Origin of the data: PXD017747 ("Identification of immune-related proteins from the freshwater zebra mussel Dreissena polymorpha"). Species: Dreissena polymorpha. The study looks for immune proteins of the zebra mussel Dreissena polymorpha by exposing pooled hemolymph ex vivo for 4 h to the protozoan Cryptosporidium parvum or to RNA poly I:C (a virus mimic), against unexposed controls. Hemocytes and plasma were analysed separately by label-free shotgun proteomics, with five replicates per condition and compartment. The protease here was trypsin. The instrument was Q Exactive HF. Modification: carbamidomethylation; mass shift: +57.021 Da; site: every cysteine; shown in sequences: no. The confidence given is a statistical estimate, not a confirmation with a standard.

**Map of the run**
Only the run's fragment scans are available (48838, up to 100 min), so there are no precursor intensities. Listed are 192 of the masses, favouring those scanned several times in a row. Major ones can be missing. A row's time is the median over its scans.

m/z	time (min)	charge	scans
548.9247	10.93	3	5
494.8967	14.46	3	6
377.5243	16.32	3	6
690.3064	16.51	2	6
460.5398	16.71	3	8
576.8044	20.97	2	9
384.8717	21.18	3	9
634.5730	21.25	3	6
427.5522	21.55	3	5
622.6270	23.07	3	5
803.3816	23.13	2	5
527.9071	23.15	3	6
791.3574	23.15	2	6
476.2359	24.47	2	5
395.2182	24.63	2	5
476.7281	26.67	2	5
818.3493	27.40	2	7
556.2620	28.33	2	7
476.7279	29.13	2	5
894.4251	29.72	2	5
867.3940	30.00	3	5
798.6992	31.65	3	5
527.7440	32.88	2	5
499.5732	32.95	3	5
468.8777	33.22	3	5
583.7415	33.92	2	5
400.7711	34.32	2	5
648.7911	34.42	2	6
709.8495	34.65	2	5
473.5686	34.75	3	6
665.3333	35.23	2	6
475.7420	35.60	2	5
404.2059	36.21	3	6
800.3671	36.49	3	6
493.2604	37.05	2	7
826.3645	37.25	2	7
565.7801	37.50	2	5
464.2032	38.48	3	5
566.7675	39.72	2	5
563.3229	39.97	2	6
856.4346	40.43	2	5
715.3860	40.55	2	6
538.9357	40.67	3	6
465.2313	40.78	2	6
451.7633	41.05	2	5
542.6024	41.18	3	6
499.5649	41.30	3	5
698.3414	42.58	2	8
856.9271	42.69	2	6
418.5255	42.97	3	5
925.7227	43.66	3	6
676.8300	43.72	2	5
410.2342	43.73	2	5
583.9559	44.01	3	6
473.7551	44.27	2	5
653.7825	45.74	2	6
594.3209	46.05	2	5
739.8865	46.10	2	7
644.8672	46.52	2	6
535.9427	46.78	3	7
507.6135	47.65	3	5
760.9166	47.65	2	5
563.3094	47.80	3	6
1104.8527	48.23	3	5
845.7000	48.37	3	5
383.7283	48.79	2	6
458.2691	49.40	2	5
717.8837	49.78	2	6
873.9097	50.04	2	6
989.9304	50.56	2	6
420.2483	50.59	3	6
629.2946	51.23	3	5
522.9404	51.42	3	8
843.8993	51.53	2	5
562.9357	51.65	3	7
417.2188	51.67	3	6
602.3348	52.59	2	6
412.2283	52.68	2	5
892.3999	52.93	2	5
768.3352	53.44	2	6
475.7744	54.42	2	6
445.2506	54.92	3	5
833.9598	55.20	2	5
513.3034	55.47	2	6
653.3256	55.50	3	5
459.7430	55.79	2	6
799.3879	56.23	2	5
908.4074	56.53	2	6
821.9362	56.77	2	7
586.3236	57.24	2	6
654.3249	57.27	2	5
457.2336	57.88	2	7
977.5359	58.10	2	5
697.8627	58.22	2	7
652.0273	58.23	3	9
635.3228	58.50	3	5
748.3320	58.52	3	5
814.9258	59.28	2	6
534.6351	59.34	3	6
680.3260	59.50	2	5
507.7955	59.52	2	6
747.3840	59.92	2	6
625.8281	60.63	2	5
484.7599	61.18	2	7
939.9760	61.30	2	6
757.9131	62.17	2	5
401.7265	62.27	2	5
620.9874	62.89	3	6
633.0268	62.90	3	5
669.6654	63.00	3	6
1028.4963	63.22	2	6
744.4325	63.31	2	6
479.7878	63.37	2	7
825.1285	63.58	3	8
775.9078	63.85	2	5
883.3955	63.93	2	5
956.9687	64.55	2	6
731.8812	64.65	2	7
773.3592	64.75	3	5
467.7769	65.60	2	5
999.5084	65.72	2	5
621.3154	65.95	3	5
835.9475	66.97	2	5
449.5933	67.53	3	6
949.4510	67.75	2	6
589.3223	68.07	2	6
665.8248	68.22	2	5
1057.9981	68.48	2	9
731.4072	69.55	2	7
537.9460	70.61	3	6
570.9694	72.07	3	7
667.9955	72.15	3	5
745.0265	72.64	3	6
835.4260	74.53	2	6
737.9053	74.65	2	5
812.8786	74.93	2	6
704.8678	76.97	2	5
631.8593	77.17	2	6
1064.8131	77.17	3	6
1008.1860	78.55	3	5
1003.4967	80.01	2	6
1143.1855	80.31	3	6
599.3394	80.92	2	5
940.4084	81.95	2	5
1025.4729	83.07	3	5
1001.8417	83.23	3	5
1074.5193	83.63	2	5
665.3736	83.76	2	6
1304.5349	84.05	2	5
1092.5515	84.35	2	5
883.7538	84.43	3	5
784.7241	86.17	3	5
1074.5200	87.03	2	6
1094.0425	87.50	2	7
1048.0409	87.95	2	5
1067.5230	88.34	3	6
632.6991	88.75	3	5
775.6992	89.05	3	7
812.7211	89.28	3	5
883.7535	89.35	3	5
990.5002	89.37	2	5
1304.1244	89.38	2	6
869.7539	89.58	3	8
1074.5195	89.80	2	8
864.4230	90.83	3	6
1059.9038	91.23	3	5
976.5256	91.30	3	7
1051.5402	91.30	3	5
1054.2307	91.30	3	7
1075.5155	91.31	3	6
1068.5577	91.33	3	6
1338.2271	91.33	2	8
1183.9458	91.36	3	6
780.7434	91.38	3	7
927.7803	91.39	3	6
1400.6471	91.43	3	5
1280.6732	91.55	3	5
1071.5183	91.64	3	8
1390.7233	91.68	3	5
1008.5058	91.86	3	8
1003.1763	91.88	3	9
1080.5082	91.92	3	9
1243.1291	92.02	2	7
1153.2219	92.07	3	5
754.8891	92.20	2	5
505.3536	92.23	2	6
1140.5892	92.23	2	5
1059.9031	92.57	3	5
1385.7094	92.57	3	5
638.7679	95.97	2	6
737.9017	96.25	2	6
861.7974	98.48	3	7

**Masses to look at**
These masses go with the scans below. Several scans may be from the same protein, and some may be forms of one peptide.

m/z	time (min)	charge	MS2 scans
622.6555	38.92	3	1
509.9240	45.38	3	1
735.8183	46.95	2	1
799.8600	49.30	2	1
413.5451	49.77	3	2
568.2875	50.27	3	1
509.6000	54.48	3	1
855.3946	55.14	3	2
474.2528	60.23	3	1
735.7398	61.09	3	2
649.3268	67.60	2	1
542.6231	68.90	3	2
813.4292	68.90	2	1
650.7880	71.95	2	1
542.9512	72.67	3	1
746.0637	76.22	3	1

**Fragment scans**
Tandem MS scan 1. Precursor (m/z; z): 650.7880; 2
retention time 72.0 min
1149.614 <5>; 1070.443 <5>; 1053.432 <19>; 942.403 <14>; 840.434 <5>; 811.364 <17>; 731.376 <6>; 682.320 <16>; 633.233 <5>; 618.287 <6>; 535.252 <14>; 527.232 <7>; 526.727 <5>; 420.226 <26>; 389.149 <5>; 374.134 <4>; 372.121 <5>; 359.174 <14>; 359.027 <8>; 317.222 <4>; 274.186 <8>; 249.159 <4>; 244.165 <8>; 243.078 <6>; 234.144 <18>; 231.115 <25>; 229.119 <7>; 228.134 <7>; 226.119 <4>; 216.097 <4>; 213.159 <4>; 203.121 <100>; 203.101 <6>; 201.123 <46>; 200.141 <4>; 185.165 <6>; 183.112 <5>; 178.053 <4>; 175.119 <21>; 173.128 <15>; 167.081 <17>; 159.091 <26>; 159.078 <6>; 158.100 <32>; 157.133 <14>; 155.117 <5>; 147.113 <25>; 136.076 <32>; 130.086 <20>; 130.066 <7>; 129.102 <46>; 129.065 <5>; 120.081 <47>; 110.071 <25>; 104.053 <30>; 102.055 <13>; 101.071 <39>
Annotated peaks: 147.113: y(1); 234.144: y(2); 420.226: y(3); 535.252: y(4); 682.320: y(5); 811.364: y(6); 942.403: y(7); 1070.443: y(8); 231.115: b(2); 359.174: b(3); 129.102: y(1)-H2O; 130.086: y(1)-NH3; 1053.432: y(8)-NH3; 526.727: y(8)-H2O++; 203.121: a(2); 200.141: internal VQ-CO; 228.134: internal VQ; 389.149: internal QME; 101.071: imm. Q; 102.055: imm. E; 104.053: imm. M; 120.081: imm. F; 159.091: imm. W
Leading candidate: MVQMEFDWSK (near certain, 99%)
Protein: C1q domain-containing protein (DPMN_045756, A0A9D4D6K5)

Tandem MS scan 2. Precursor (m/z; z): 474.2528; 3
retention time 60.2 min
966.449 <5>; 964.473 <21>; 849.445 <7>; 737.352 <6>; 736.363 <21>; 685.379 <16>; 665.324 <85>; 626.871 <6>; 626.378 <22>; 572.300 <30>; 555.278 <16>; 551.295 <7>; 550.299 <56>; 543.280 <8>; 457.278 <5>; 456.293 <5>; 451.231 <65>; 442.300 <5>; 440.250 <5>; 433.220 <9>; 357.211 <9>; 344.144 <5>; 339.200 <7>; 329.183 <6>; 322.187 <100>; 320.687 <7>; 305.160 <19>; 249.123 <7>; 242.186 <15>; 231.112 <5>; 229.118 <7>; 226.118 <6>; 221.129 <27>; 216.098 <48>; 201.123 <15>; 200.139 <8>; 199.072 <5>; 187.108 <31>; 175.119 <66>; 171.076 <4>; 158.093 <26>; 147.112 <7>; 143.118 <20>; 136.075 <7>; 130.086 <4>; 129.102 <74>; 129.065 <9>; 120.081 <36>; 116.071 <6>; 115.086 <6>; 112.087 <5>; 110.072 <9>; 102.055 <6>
Annotated peaks: 175.119: y(1); 322.187: y(2); 451.231: y(3); 226.118: y(3)++; 550.299: y(4); 665.324: y(5); 736.363: y(6); 849.445: y(7); 964.473: y(8); 216.098: b(2); 329.183: b(3); 457.278: b(4); 572.300: b(5); 685.379: b(6); 158.093: y(1)-NH3; 305.160: y(2)-NH3; 433.220: y(3)-H2O; 199.072: b(2)-NH3; 440.250: b(4)-NH3; 555.278: b(5)-NH3; 201.123: internal DI-CO; 229.118: internal DI; 242.186: internal LK; 344.144: internal DVE; 357.211: internal LKD; 102.055: imm. E; 112.087: imm. R-NH3; 120.081: imm. F
Leading candidate: TNLKDIADVEFR (near certain, 99%)
Protein: Formimidoyltransferase-cyclodeaminase (DPMN_065497, A0A9D3YTN5)

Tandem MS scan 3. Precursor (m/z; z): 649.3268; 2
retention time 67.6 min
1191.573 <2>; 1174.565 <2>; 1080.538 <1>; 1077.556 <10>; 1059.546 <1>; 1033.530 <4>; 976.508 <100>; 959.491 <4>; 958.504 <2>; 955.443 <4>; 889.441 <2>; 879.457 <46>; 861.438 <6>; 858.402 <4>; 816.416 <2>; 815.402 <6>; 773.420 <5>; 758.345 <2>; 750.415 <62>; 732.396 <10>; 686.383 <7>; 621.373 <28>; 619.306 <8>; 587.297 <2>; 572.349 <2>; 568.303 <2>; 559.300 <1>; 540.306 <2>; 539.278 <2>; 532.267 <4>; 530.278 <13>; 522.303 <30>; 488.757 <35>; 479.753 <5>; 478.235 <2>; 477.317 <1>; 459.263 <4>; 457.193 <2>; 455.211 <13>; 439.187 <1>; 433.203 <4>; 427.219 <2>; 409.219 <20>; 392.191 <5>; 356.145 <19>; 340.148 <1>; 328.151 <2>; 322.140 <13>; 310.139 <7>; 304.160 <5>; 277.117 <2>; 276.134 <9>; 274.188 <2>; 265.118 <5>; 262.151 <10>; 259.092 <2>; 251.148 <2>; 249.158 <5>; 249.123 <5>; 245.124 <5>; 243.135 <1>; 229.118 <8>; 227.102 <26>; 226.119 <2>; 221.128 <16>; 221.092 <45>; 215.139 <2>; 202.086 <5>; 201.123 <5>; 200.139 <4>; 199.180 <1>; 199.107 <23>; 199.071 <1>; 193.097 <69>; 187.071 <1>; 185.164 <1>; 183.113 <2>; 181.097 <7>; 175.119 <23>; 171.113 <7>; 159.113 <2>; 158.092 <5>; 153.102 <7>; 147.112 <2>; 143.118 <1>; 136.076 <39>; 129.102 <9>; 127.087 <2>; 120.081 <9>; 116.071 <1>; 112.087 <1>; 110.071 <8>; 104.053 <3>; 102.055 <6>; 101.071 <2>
Annotated peaks: 175.119: y(1); 262.151: y(2); 409.219: y(3); 522.303: y(4); 621.373: y(5); 750.415: y(6); 879.457: y(7); 976.508: y(8); 488.757: y(8)++; 1077.556: y(9); 539.278: y(9)++; 221.092: b(2); 322.140: b(3); 158.092: y(1)-NH3; 245.124: y(2)-NH3; 392.191: y(3)-NH3; 861.438: y(7)-H2O; 958.504: y(8)-H2O; 959.491: y(8)-NH3; 479.753: y(8)-H2O++; 1059.546: y(9)-H2O; 530.278: y(9)-H2O++; 193.097: a(2); 171.113: internal TP-CO; 181.097: internal TP-H2O; 199.107: internal TP; 201.123: internal EV-CO; 227.102: internal PE; 229.118: internal EV; 259.092: internal EE; 265.118: internal YT; 310.139: internal TPE-H2O; 328.151: internal TPE; 356.145: internal PEE; 455.211: internal PEEV; 457.193: internal TPEE; 102.055: imm. E; 112.087: imm. R-NH3; 120.081: imm. F; 136.076: imm. Y
Leading candidate: GYTPEEVIFSR (near certain, 99%)
Protein: Carboxylic ester hydrolase (DPMN_140270, A0A9D4G7A5)

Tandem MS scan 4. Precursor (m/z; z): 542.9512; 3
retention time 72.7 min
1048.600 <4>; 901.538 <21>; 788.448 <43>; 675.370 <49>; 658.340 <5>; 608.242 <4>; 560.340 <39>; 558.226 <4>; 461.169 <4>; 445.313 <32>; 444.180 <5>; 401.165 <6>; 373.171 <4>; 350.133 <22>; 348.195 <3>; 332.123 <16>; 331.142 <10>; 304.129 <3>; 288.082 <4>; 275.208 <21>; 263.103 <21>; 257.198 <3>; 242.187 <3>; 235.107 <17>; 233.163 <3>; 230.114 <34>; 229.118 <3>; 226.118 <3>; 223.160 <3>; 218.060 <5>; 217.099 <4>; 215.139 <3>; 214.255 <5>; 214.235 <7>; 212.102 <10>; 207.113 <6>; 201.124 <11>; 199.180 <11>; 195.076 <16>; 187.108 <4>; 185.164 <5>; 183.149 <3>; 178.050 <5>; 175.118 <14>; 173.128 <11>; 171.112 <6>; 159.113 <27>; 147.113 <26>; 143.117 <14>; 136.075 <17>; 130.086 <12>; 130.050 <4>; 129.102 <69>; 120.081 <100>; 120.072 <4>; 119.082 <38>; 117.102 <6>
Annotated peaks: 147.113: y(1); 275.208: y(2); 445.313: y(4); 223.160: y(4)++; 560.340: y(5); 675.370: y(6); 788.448: y(7); 901.538: y(8); 1048.600: y(9); 230.114: b(2); 129.102: y(1)-H2O; 130.086: y(1)-NH3; 257.198: y(2)-H2O; 658.340: y(6)-NH3; 212.102: b(2)-H2O; 143.117: internal GL-CO; 171.112: internal GL; 201.124: internal LD-CO; 207.113: internal SF-CO; 217.099: internal SF-H2O; 229.118: internal LD; 235.107: internal SF; 242.187: internal LK; 263.103: internal FD; 288.082: internal DN(+0.98)G; 332.123: internal FDS-H2O; 348.195: internal SFL; 350.133: internal FDS; 401.165: internal LDN(+0.98)G; 120.081: imm. F
Leading candidate: TQFDSFLLDN(+0.98)GLKK (near certain, 99%)
Protein: Carboxylic ester hydrolase (DPMN_140270, A0A9D4G7A5)

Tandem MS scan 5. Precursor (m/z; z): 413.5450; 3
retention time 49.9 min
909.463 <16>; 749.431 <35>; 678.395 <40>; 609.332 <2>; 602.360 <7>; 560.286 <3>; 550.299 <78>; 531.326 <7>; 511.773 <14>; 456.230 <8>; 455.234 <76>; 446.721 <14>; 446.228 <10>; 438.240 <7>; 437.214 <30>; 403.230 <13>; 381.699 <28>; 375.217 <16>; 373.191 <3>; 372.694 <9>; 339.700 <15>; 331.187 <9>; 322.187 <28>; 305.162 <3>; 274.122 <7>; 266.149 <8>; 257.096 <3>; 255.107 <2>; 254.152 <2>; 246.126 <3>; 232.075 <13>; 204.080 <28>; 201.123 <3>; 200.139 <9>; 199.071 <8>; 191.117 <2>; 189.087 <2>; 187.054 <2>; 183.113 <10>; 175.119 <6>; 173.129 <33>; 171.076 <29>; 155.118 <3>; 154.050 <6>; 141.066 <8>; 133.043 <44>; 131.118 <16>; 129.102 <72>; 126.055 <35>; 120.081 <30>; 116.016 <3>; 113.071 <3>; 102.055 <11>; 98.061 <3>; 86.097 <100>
Annotated peaks: none made
Leading candidate: no peptide assigned

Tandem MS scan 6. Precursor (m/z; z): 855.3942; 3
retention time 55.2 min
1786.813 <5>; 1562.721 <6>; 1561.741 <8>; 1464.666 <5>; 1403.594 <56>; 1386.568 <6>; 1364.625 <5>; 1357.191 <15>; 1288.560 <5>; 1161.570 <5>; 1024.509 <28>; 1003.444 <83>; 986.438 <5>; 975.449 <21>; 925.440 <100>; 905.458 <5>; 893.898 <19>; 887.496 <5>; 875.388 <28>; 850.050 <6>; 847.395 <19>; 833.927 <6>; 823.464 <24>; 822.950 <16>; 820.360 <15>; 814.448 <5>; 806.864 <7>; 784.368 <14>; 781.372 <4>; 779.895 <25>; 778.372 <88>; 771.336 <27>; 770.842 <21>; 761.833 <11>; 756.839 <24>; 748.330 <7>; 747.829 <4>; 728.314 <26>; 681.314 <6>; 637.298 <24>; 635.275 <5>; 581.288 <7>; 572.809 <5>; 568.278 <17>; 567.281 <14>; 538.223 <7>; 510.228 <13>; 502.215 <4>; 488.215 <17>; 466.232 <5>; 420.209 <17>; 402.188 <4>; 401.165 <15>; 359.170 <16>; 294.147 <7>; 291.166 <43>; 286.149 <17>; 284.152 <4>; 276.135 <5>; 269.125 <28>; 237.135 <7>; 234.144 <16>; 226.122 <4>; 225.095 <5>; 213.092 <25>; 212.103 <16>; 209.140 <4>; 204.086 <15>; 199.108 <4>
Annotated peaks: 234.144: y(2); 291.166: y(3); 420.209: y(4); 567.281: y(5); 681.314: y(6); 778.372: y(7); 925.440: y(8); 1024.509: y(9); 1161.570: y(10); 581.288: y(10)++; 1464.666: y(13); 1561.741: y(14); 781.372: y(14)++; 286.149: b(2); 568.278: b(5); 728.314: b(6); 875.388: b(7); 1003.444: b(8); 502.215: b(8)++; 1288.560: b(11); 1403.594: b(12); 770.842: b(13)++; 820.360: b(14)++; 1786.813: b(15); 893.898: b(15)++; 269.125: b(2)-NH3; 276.135: b(5)-NH3++; 1386.568: b(12)-NH3; 761.833: b(13)-H2O++; 975.449: a(8); 199.108: internal PT; 209.140: internal HV-CO; 212.103: internal PN; 237.135: internal HV; 359.170: internal FPN; 401.165: internal PTSD; 488.215: internal PNFE; 538.223: internal PTSDH; 637.298: internal PTSDHV
Leading candidate: ERPNACFQPTSDHVFPNFEGSK (near certain, 99%)
Protein: Carboxylic ester hydrolase (DPMN_140270, A0A9D4G7A5)

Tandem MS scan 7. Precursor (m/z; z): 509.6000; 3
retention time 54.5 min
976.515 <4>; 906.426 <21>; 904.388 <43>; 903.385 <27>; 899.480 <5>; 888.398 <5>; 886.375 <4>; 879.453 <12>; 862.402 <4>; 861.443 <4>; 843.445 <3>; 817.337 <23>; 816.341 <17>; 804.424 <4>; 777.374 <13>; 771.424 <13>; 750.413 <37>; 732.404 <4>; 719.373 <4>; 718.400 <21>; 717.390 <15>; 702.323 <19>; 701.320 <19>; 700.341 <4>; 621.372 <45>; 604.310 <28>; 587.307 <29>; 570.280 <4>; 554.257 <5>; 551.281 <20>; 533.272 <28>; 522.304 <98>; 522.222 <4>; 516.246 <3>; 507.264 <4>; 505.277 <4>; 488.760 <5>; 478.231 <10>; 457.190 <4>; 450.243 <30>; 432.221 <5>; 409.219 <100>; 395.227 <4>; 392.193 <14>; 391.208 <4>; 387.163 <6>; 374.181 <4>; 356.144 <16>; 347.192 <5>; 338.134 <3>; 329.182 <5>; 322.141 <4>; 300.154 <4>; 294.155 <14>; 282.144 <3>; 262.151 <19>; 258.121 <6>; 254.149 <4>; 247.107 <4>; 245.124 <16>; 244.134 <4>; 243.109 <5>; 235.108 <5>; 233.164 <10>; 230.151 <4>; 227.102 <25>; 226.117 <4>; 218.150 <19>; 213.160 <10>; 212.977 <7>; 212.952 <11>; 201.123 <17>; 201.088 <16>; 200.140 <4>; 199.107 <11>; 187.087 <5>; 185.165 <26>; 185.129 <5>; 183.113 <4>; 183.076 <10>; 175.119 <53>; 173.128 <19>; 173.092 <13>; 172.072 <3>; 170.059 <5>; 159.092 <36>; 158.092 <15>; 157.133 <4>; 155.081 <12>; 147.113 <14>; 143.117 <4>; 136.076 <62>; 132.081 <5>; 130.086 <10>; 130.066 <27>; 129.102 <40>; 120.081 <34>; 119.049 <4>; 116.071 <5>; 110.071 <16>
Compared with scan 3, the neutral mass is about 229.14 Da heavier. Recurring here: that scan's y(2), y(3), y(4), y(5), y(6), y(7), y(8) and y(8)++. Shifted by that mass: that scan's b(2) to 450.243 (b(4) here), b(3) to 551.281 (b(5) here).
Annotated peaks: 175.119: y(1); 262.151: y(2); 409.219: y(3); 522.304: y(4); 621.372: y(5); 750.413: y(6); 879.453: y(7); 976.515: y(8); 488.760: y(8)++; 230.151: b(2); 450.243: b(4); 551.281: b(5); 777.374: b(7); 906.426: b(8); 158.092: y(1)-NH3; 245.124: y(2)-NH3; 391.208: y(3)-H2O; 392.193: y(3)-NH3; 505.277: y(4)-NH3; 732.404: y(6)-H2O; 861.443: y(7)-H2O; 432.221: b(4)-H2O; 533.272: b(5)-H2O; 888.398: b(8)-H2O; 185.165: internal VI-CO; 199.107: internal TP; 213.160: internal VI; 227.102: internal PE; 235.108: internal FS; 322.141: internal GYT; 338.134: internal PEE-H2O; 356.144: internal PEE; 457.190: internal TPEE; 120.081: imm. F; 136.076: imm. Y
Leading candidate: TKGYTPEEVIFSR (near certain, 98%)
Protein: Carboxylic ester hydrolase (DPMN_140270, A0A9D4G7A5)

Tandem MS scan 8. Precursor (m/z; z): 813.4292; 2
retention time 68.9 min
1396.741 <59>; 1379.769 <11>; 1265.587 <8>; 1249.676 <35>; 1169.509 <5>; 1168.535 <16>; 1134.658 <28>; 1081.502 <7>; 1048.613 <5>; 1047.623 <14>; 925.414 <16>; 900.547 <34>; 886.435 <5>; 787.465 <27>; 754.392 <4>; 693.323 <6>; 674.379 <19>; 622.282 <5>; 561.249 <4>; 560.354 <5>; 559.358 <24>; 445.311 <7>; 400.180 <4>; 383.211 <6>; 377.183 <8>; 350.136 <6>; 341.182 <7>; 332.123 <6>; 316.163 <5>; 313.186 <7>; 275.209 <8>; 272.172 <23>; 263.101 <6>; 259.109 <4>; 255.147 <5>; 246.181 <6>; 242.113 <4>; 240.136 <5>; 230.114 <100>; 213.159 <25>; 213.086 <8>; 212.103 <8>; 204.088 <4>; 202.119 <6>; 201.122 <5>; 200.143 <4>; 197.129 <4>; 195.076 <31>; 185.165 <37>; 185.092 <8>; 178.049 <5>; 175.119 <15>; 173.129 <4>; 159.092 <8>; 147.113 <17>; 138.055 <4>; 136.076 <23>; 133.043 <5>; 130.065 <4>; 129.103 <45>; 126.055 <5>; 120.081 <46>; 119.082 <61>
Relative to scan 4, this peptide measures about 0.99 Da lighter. Shared peaks include that scan's b(2), y(1), y(2) and y(4). Moved by the same mass: scan 4's y(5) to 559.358, y(6) to 674.379, y(7) to 787.465, y(8) to 900.547, y(9) to 1047.623.
Annotated peaks: 147.113: y(1); 275.209: y(2); 445.311: y(4); 559.358: y(5); 674.379: y(6); 787.465: y(7); 900.547: y(8); 1047.623: y(9); 1134.658: y(10); 1249.676: y(11); 1396.741: y(12); 230.114: b(2); 377.183: b(3); 129.103: y(1)-H2O; 754.392: y(13)-NH3++; 212.103: b(2)-H2O; 213.086: b(2)-NH3; 202.119: a(2); 263.101: internal FD; 332.123: internal FDS-H2O; 350.136: internal FDS; 400.180: internal LDNG; 120.081: imm. F
Leading candidate: TQFDSFLLDNGLKK (near certain, 99%)
Protein: Carboxylic ester hydrolase (DPMN_140270, A0A9D4G7A5)
Apparently also in the isolation window: VIFPSGVTMATCDVK (2+), giving 213.159: b(2); 246.181: y(2); 622.282: y(5); 693.323: y(6); 925.414: y(8); 1081.502: y(10); 1168.535: y(11); 1265.587: y(12)

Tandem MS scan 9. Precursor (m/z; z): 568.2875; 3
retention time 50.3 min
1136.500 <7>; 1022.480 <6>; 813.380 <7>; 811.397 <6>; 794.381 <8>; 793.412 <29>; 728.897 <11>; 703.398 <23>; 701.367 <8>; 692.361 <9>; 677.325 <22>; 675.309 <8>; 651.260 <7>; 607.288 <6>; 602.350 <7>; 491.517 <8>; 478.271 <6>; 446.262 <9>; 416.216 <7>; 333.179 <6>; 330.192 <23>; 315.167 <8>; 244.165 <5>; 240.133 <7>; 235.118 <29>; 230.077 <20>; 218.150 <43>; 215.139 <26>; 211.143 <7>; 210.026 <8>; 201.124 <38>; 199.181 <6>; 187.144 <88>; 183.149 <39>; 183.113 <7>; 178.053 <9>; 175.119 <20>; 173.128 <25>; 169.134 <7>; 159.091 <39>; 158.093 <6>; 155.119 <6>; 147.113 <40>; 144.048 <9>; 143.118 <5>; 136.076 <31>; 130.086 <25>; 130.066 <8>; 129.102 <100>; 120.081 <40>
Annotated peaks: 147.113: y(1); 218.150: y(2); 333.179: y(3); 446.262: y(4); 602.350: y(6); 703.398: y(7); 677.325: y(12)++; 235.118: b(2); 675.309: b(6); 129.102: y(1)-H2O; 130.086: y(1)-NH3; 201.124: y(2)-NH3; 315.167: y(3)-H2O; 330.192: b(3)-H2O; 159.091: imm. W
Leading candidate: HPIPDDHWTGVLDAK with an M+2 precursor (near certain, 99%)
Protein: Carboxylic ester hydrolase (DPMN_140270, A0A9D4G7A5)

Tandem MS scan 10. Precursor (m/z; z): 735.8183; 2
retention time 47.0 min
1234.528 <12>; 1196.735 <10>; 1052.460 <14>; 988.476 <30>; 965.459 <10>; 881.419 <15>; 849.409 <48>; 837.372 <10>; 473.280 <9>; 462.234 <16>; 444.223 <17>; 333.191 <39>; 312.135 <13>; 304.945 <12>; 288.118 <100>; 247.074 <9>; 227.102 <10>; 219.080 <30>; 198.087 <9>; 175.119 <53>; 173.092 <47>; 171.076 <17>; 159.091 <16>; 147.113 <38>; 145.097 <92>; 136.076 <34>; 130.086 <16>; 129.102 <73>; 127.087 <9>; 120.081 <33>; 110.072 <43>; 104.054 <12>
Annotated peaks: 147.113: y(1); 333.191: y(2); 462.234: y(3); 837.372: y(6); 1052.460: y(8); 173.092: b(2); 288.118: b(3); 129.102: y(1)-H2O; 130.086: y(1)-NH3; 444.223: y(3)-H2O; 988.476: y(8)-CH4SO; 145.097: a(2); 219.080: internal MS; 247.074: internal DM; 104.054: imm. M; 159.091: imm. W
Leading candidate: TADMSQM(+15.99)EVEWK (near certain, 99%)
Protein: Carboxylic ester hydrolase (DPMN_140270, A0A9D4G7A5)

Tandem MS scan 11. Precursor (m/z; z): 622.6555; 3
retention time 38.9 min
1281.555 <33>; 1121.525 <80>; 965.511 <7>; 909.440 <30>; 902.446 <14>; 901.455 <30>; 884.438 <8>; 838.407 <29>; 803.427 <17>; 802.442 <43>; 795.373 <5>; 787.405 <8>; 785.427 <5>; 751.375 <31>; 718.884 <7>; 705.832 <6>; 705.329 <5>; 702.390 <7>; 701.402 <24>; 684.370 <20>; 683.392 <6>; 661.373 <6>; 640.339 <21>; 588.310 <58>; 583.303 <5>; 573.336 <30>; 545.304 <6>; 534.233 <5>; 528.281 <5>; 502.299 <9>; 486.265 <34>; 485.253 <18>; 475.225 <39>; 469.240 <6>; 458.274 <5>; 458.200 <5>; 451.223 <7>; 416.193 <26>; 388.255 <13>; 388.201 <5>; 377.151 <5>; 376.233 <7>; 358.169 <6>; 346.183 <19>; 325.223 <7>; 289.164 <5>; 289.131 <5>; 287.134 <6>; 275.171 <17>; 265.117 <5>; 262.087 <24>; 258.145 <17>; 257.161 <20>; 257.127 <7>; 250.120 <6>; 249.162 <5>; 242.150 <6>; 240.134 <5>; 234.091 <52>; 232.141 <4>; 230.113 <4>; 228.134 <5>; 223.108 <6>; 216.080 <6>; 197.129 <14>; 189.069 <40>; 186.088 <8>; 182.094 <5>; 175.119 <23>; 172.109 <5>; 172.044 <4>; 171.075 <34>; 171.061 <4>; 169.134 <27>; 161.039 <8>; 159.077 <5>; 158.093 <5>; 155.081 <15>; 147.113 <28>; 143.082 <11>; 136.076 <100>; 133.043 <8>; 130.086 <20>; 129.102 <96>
Annotated peaks: 147.113: y(1); 275.171: y(2); 388.255: y(3); 502.299: y(4); 573.336: y(5); 701.402: y(6); 802.442: y(7); 965.511: y(8); 486.265: b(5); 640.339: b(7); 787.405: b(8); 901.455: b(9); 129.102: y(1)-H2O; 130.086: y(1)-NH3; 257.161: y(2)-H2O; 258.145: y(2)-NH3; 684.370: y(6)-NH3; 469.240: b(5)-NH3; 458.274: a(5); 287.134: internal TGQ; 358.169: internal TGQA; 416.193: internal PGFN; 136.076: imm. Y
Leading candidate: KTGQAPGFNYTQANIQK (near certain, 99%)
Protein: Cytochrome c domain-containing protein (DPMN_149556, A0A9D4FHL8)
Apparently also in the isolation window: CTPVKCPDASYIENGR (3+), giving 175.119: y(1); 232.141: y(2); 262.087: b(2); 346.183: y(3); 475.225: y(4); 588.310: y(5); 751.375: y(6); 838.407: y(7); 909.440: y(8); 1121.525: y(10); 1281.555: y(11)

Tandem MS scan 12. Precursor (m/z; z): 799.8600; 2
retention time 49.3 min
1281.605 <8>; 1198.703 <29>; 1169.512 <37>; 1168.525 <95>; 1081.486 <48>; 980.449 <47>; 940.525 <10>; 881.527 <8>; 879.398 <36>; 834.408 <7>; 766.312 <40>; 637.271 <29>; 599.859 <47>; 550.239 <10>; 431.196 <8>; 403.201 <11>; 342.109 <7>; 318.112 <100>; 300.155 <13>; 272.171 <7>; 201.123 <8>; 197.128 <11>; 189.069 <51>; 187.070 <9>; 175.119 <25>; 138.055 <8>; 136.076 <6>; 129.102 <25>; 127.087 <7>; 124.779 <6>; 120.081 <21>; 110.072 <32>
Annotated peaks: 175.119: y(1); 550.239: y(4); 637.271: y(5); 766.312: y(6); 879.398: y(7); 980.449: y(8); 1081.486: y(9); 1168.525: y(10); 1281.605: y(11); 189.069: b(2); 318.112: b(3); 431.196: b(4); 403.201: a(4); 187.070: internal GE; 201.123: internal IS; 300.155: internal GEI
Leading candidate: MGEISTTLESCTNR (near certain, 99%)
Protein: C1q domain-containing protein (DPMN_045756, A0A9D4D6K5)

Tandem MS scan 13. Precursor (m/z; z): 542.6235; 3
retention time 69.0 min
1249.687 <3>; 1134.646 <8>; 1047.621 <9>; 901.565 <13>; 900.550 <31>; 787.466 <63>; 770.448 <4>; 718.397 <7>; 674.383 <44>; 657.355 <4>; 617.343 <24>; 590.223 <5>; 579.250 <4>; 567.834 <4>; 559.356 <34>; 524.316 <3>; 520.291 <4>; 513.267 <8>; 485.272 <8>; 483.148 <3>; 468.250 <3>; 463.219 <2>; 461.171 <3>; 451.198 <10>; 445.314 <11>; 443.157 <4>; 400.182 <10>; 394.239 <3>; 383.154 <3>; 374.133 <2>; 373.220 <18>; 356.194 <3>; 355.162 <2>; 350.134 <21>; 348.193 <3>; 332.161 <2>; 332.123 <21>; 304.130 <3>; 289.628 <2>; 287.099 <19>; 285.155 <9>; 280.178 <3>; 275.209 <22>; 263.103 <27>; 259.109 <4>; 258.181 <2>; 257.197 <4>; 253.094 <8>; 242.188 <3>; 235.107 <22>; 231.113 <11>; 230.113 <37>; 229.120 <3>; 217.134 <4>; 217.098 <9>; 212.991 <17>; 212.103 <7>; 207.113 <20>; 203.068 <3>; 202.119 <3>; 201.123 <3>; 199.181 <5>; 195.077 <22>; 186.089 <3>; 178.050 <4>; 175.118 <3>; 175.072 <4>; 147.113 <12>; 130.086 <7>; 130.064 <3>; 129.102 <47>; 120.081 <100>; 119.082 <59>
The same neutral mass as scan 8, at another charge and at about the same time. The peaks in common include scan 8's y(4), y(5), y(6), y(7), y(8), y(9), y(10) and y(11).
Annotated peaks: 147.113: y(1); 275.209: y(2); 445.314: y(4); 559.356: y(5); 280.178: y(5)++; 674.383: y(6); 787.466: y(7); 394.239: y(7)++; 900.550: y(8); 1047.621: y(9); 524.316: y(9)++; 1134.646: y(10); 567.834: y(10)++; 1249.687: y(11); 230.113: b(2); 579.250: b(5); 129.102: y(1)-H2O; 130.086: y(1)-NH3; 257.197: y(2)-H2O; 258.181: y(2)-NH3; 657.355: y(6)-NH3; 770.448: y(7)-NH3; 212.103: b(2)-H2O; 202.119: a(2); 175.072: internal DS-CO; 201.123: internal LD-CO; 203.068: internal DS; 207.113: internal SF-CO; 217.098: internal SF-H2O; 229.120: internal LD; 235.107: internal SF; 242.188: internal LK; 263.103: internal FD; 285.155: internal NGL; 287.099: internal DNG; 332.123: internal FDS-H2O; 348.193: internal SFL; 350.134: internal FDS; 400.182: internal LDNG; 463.219: internal DSFL; 120.081: imm. F
Leading candidate: TQFDSFLLDNGLKK (near certain, 99%)
Protein: Carboxylic ester hydrolase (DPMN_140270, A0A9D4G7A5)

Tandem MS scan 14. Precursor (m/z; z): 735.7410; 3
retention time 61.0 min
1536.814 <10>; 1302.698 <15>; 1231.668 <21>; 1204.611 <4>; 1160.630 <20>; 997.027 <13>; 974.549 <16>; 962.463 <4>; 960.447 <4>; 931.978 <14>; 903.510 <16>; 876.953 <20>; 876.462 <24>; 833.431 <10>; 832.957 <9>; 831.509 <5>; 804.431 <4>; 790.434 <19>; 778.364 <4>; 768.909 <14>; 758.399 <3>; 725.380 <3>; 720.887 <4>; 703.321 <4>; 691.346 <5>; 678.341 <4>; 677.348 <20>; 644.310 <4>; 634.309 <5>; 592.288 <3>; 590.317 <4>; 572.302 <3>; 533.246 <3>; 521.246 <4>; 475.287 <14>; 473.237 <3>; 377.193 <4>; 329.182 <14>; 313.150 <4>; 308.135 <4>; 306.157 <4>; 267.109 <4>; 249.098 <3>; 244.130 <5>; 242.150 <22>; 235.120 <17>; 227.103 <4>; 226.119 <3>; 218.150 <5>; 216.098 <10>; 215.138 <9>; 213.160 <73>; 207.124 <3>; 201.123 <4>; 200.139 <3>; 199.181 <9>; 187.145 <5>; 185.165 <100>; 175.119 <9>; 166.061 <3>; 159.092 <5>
Annotated peaks: 218.150: y(2); 475.287: y(4); 590.317: y(5); 677.348: y(6); 790.434: y(7); 1160.630: y(10); 1536.814: y(14); 768.909: y(14)++; 804.431: y(15)++; 832.957: y(16)++; 876.462: y(17)++; 997.027: y(19)++; 213.160: b(2); 903.510: b(9); 974.549: b(10); 1231.668: b(12); 1302.698: b(13); 200.139: y(2)-H2O; 201.123: y(2)-NH3; 329.182: y(3)-H2O; 572.302: y(5)-H2O; 931.978: y(18)-NH3++; 185.165: a(2); 207.124: internal PH-CO; 216.098: internal QS; 226.119: internal GAP; 235.120: internal PH; 242.150: internal LQ; 244.130: internal DK; 306.157: internal APH; 313.150: internal SGAP; 377.193: internal APHA; 634.309: internal PHAAWA; 159.092: imm. W
Leading candidate: VILQSGAPHAAWAILSDKEAK (near certain, 99%)
Protein: a variant or close relative of Carboxylic ester hydrolase (DPMN_140270, A0A9D4G7A5)

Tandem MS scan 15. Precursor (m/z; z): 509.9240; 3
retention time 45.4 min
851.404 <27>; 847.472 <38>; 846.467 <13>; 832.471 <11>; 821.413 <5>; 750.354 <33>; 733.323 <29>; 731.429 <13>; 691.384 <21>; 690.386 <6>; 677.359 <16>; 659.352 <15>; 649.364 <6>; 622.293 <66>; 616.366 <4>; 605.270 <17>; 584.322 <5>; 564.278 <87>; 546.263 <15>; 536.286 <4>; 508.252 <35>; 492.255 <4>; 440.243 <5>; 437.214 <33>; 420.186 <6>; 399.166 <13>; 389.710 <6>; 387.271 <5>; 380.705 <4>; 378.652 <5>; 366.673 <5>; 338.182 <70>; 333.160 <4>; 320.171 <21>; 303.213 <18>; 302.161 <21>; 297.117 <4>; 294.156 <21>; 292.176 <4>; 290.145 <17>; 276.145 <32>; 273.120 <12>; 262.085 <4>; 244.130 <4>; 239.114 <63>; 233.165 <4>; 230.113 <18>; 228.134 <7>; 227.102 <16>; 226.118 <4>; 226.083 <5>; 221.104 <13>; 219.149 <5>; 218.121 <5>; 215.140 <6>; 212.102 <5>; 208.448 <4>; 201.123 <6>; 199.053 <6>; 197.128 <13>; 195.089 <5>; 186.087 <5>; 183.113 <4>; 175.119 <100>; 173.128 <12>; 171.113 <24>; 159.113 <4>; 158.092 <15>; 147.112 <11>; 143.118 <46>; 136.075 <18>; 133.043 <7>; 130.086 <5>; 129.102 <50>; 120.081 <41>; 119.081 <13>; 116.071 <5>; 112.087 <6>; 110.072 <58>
Annotated peaks: 175.119: y(1); 290.145: y(2); 437.214: y(3); 508.252: y(4); 622.293: y(5); 750.354: y(6); 851.404: y(7); 239.114: b(2); 338.182: b(3); 218.121: b(4)++; 564.278: b(5); 677.359: b(6); 389.710: b(7)++; 158.092: y(1)-NH3; 273.120: y(2)-NH3; 420.186: y(3)-NH3; 605.270: y(5)-NH3; 733.323: y(6)-NH3; 366.673: y(6)-H2O++; 221.104: b(2)-H2O; 320.171: b(3)-H2O; 546.263: b(5)-H2O; 659.352: b(6)-H2O; 380.705: b(7)-H2O++; 536.286: a(5); 649.364: a(6); 173.128: internal TV-CO; 183.113: internal TV-H2O; 186.087: internal NA; 197.128: internal VP; 201.123: internal TV; 212.102: internal TQ-H2O; 215.140: internal IT; 227.102: internal PE; 230.113: internal TQ; 110.072: imm. H; 112.087: imm. R-NH3; 120.081: imm. F
Leading candidate: HTVPEITQNAFDR (near certain, 99%)
Protein: Carboxylic ester hydrolase (DPMN_140270, A0A9D4G7A5)

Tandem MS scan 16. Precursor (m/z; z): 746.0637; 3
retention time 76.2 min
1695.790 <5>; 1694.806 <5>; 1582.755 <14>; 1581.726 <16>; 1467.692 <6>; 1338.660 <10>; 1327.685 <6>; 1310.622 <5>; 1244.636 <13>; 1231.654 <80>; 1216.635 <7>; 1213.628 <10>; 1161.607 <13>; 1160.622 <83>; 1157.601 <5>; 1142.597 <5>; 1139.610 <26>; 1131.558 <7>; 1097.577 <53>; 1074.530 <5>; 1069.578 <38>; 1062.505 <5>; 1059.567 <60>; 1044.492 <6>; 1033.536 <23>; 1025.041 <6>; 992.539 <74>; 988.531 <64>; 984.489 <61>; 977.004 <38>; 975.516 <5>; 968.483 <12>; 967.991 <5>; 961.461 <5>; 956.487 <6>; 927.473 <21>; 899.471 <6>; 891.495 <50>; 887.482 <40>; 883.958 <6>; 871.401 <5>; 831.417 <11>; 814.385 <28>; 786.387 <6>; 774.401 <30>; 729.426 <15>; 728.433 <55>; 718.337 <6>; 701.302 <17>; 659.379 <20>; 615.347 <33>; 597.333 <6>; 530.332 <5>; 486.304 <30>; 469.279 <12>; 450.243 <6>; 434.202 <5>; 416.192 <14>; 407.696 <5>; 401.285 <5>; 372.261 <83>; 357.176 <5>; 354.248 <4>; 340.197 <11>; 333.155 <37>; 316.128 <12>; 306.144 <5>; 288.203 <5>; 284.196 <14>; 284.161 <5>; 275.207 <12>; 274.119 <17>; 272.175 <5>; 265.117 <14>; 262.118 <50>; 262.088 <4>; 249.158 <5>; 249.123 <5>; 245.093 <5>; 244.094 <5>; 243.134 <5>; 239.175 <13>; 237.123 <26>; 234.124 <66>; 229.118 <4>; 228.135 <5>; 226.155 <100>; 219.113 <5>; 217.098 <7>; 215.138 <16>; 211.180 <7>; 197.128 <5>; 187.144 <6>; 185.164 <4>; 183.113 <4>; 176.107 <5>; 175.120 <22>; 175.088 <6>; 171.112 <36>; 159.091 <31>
Annotated peaks: 275.207: y(2); 372.261: y(3); 486.304: y(4); 615.347: y(5); 728.433: y(6); 891.495: y(7); 992.539: y(8); 1139.610: y(9); 883.958: y(14)++; 977.004: y(15)++; 1033.536: y(16)++; 171.112: b(2); 284.196: b(3); 984.489: b(8); 1097.577: b(9); 1244.636: b(10); 354.248: y(3)-H2O; 469.279: y(4)-NH3; 597.333: y(5)-H2O; 975.516: y(8)-NH3; 967.991: y(15)-H2O++; 968.483: y(15)-NH3++; 1025.041: y(16)-NH3++; 1327.685: b(11)-H2O; 1069.578: a(9); 340.197: internal NPK; 357.176: internal ENL; 159.091: imm. W
Leading candidate: GIIWDRENLFTYLENPKK (near certain, 99%)
Protein: Cytochrome c domain-containing protein (DPMN_149556, A0A9D4FHL8)
Apparently also in the isolation window: NFATATIDEELLR (2+), giving 175.120: y(1); 262.118: b(2); 288.203: y(2); 333.155: b(3); 401.285: y(3); 434.202: b(4); 530.332: y(4); 774.401: y(6); 887.482: y(7); 988.531: y(8); 1059.567: y(9); 1160.622: y(10); 1231.654: y(11)

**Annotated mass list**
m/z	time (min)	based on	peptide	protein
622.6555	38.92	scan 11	KTGQAPGFNYTQANIQK	Cytochrome c domain-containing protein (A0A9D4FHL8)
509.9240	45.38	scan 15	HTVPEITQNAFDR	Carboxylic ester hydrolase (A0A9D4G7A5)
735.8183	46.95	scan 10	TADMSQM(+15.99)EVEWK	Carboxylic ester hydrolase (A0A9D4G7A5)
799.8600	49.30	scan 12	MGEISTTLESCTNR	C1q domain-containing protein (A0A9D4D6K5)
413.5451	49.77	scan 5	no label	-
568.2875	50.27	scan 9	HPIPDDHWTGVLDAK with an M+2 precursor	Carboxylic ester hydrolase (A0A9D4G7A5)
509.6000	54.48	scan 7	TKGYTPEEVIFSR	Carboxylic ester hydrolase (A0A9D4G7A5)
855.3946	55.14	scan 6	ERPNACFQPTSDHVFPNFEGSK	Carboxylic ester hydrolase (A0A9D4G7A5)
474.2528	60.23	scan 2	TNLKDIADVEFR	Formimidoyltransferase-cyclodeaminase (A0A9D3YTN5)
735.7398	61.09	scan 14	VILQSGAPHAAWAILSDKEAK	a variant or close relative of Carboxylic ester hydrolase (A0A9D4G7A5)
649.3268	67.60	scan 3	GYTPEEVIFSR	Carboxylic ester hydrolase (A0A9D4G7A5)
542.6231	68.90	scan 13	TQFDSFLLDNGLKK	Carboxylic ester hydrolase (A0A9D4G7A5)
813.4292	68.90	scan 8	TQFDSFLLDNGLKK	Carboxylic ester hydrolase (A0A9D4G7A5)
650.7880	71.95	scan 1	MVQMEFDWSK	C1q domain-containing protein (A0A9D4D6K5)
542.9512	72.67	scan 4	TQFDSFLLDN(+0.98)GLKK	Carboxylic ester hydrolase (A0A9D4G7A5)
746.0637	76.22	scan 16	GIIWDRENLFTYLENPKK	Cytochrome c domain-containing protein (A0A9D4FHL8)

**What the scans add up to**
- Scans 1 and 12: 2 peptides of C1q domain-containing protein (DPMN_045756, A0A9D4D6K5). These scans cover residues 24-33 and 49-62 of its 175 residues.
- Scans 3, 4, 6, 7, 8, 9, 10, 13, 14 and 15: 8 peptides of Carboxylic ester hydrolase (DPMN_140270, A0A9D4G7A5) or of its close relatives.
- Scans 11 and 16: 2 peptides of Cytochrome c domain-containing protein (DPMN_149556, A0A9D4FHL8). These scans cover residues 45-79 of its 111 residues.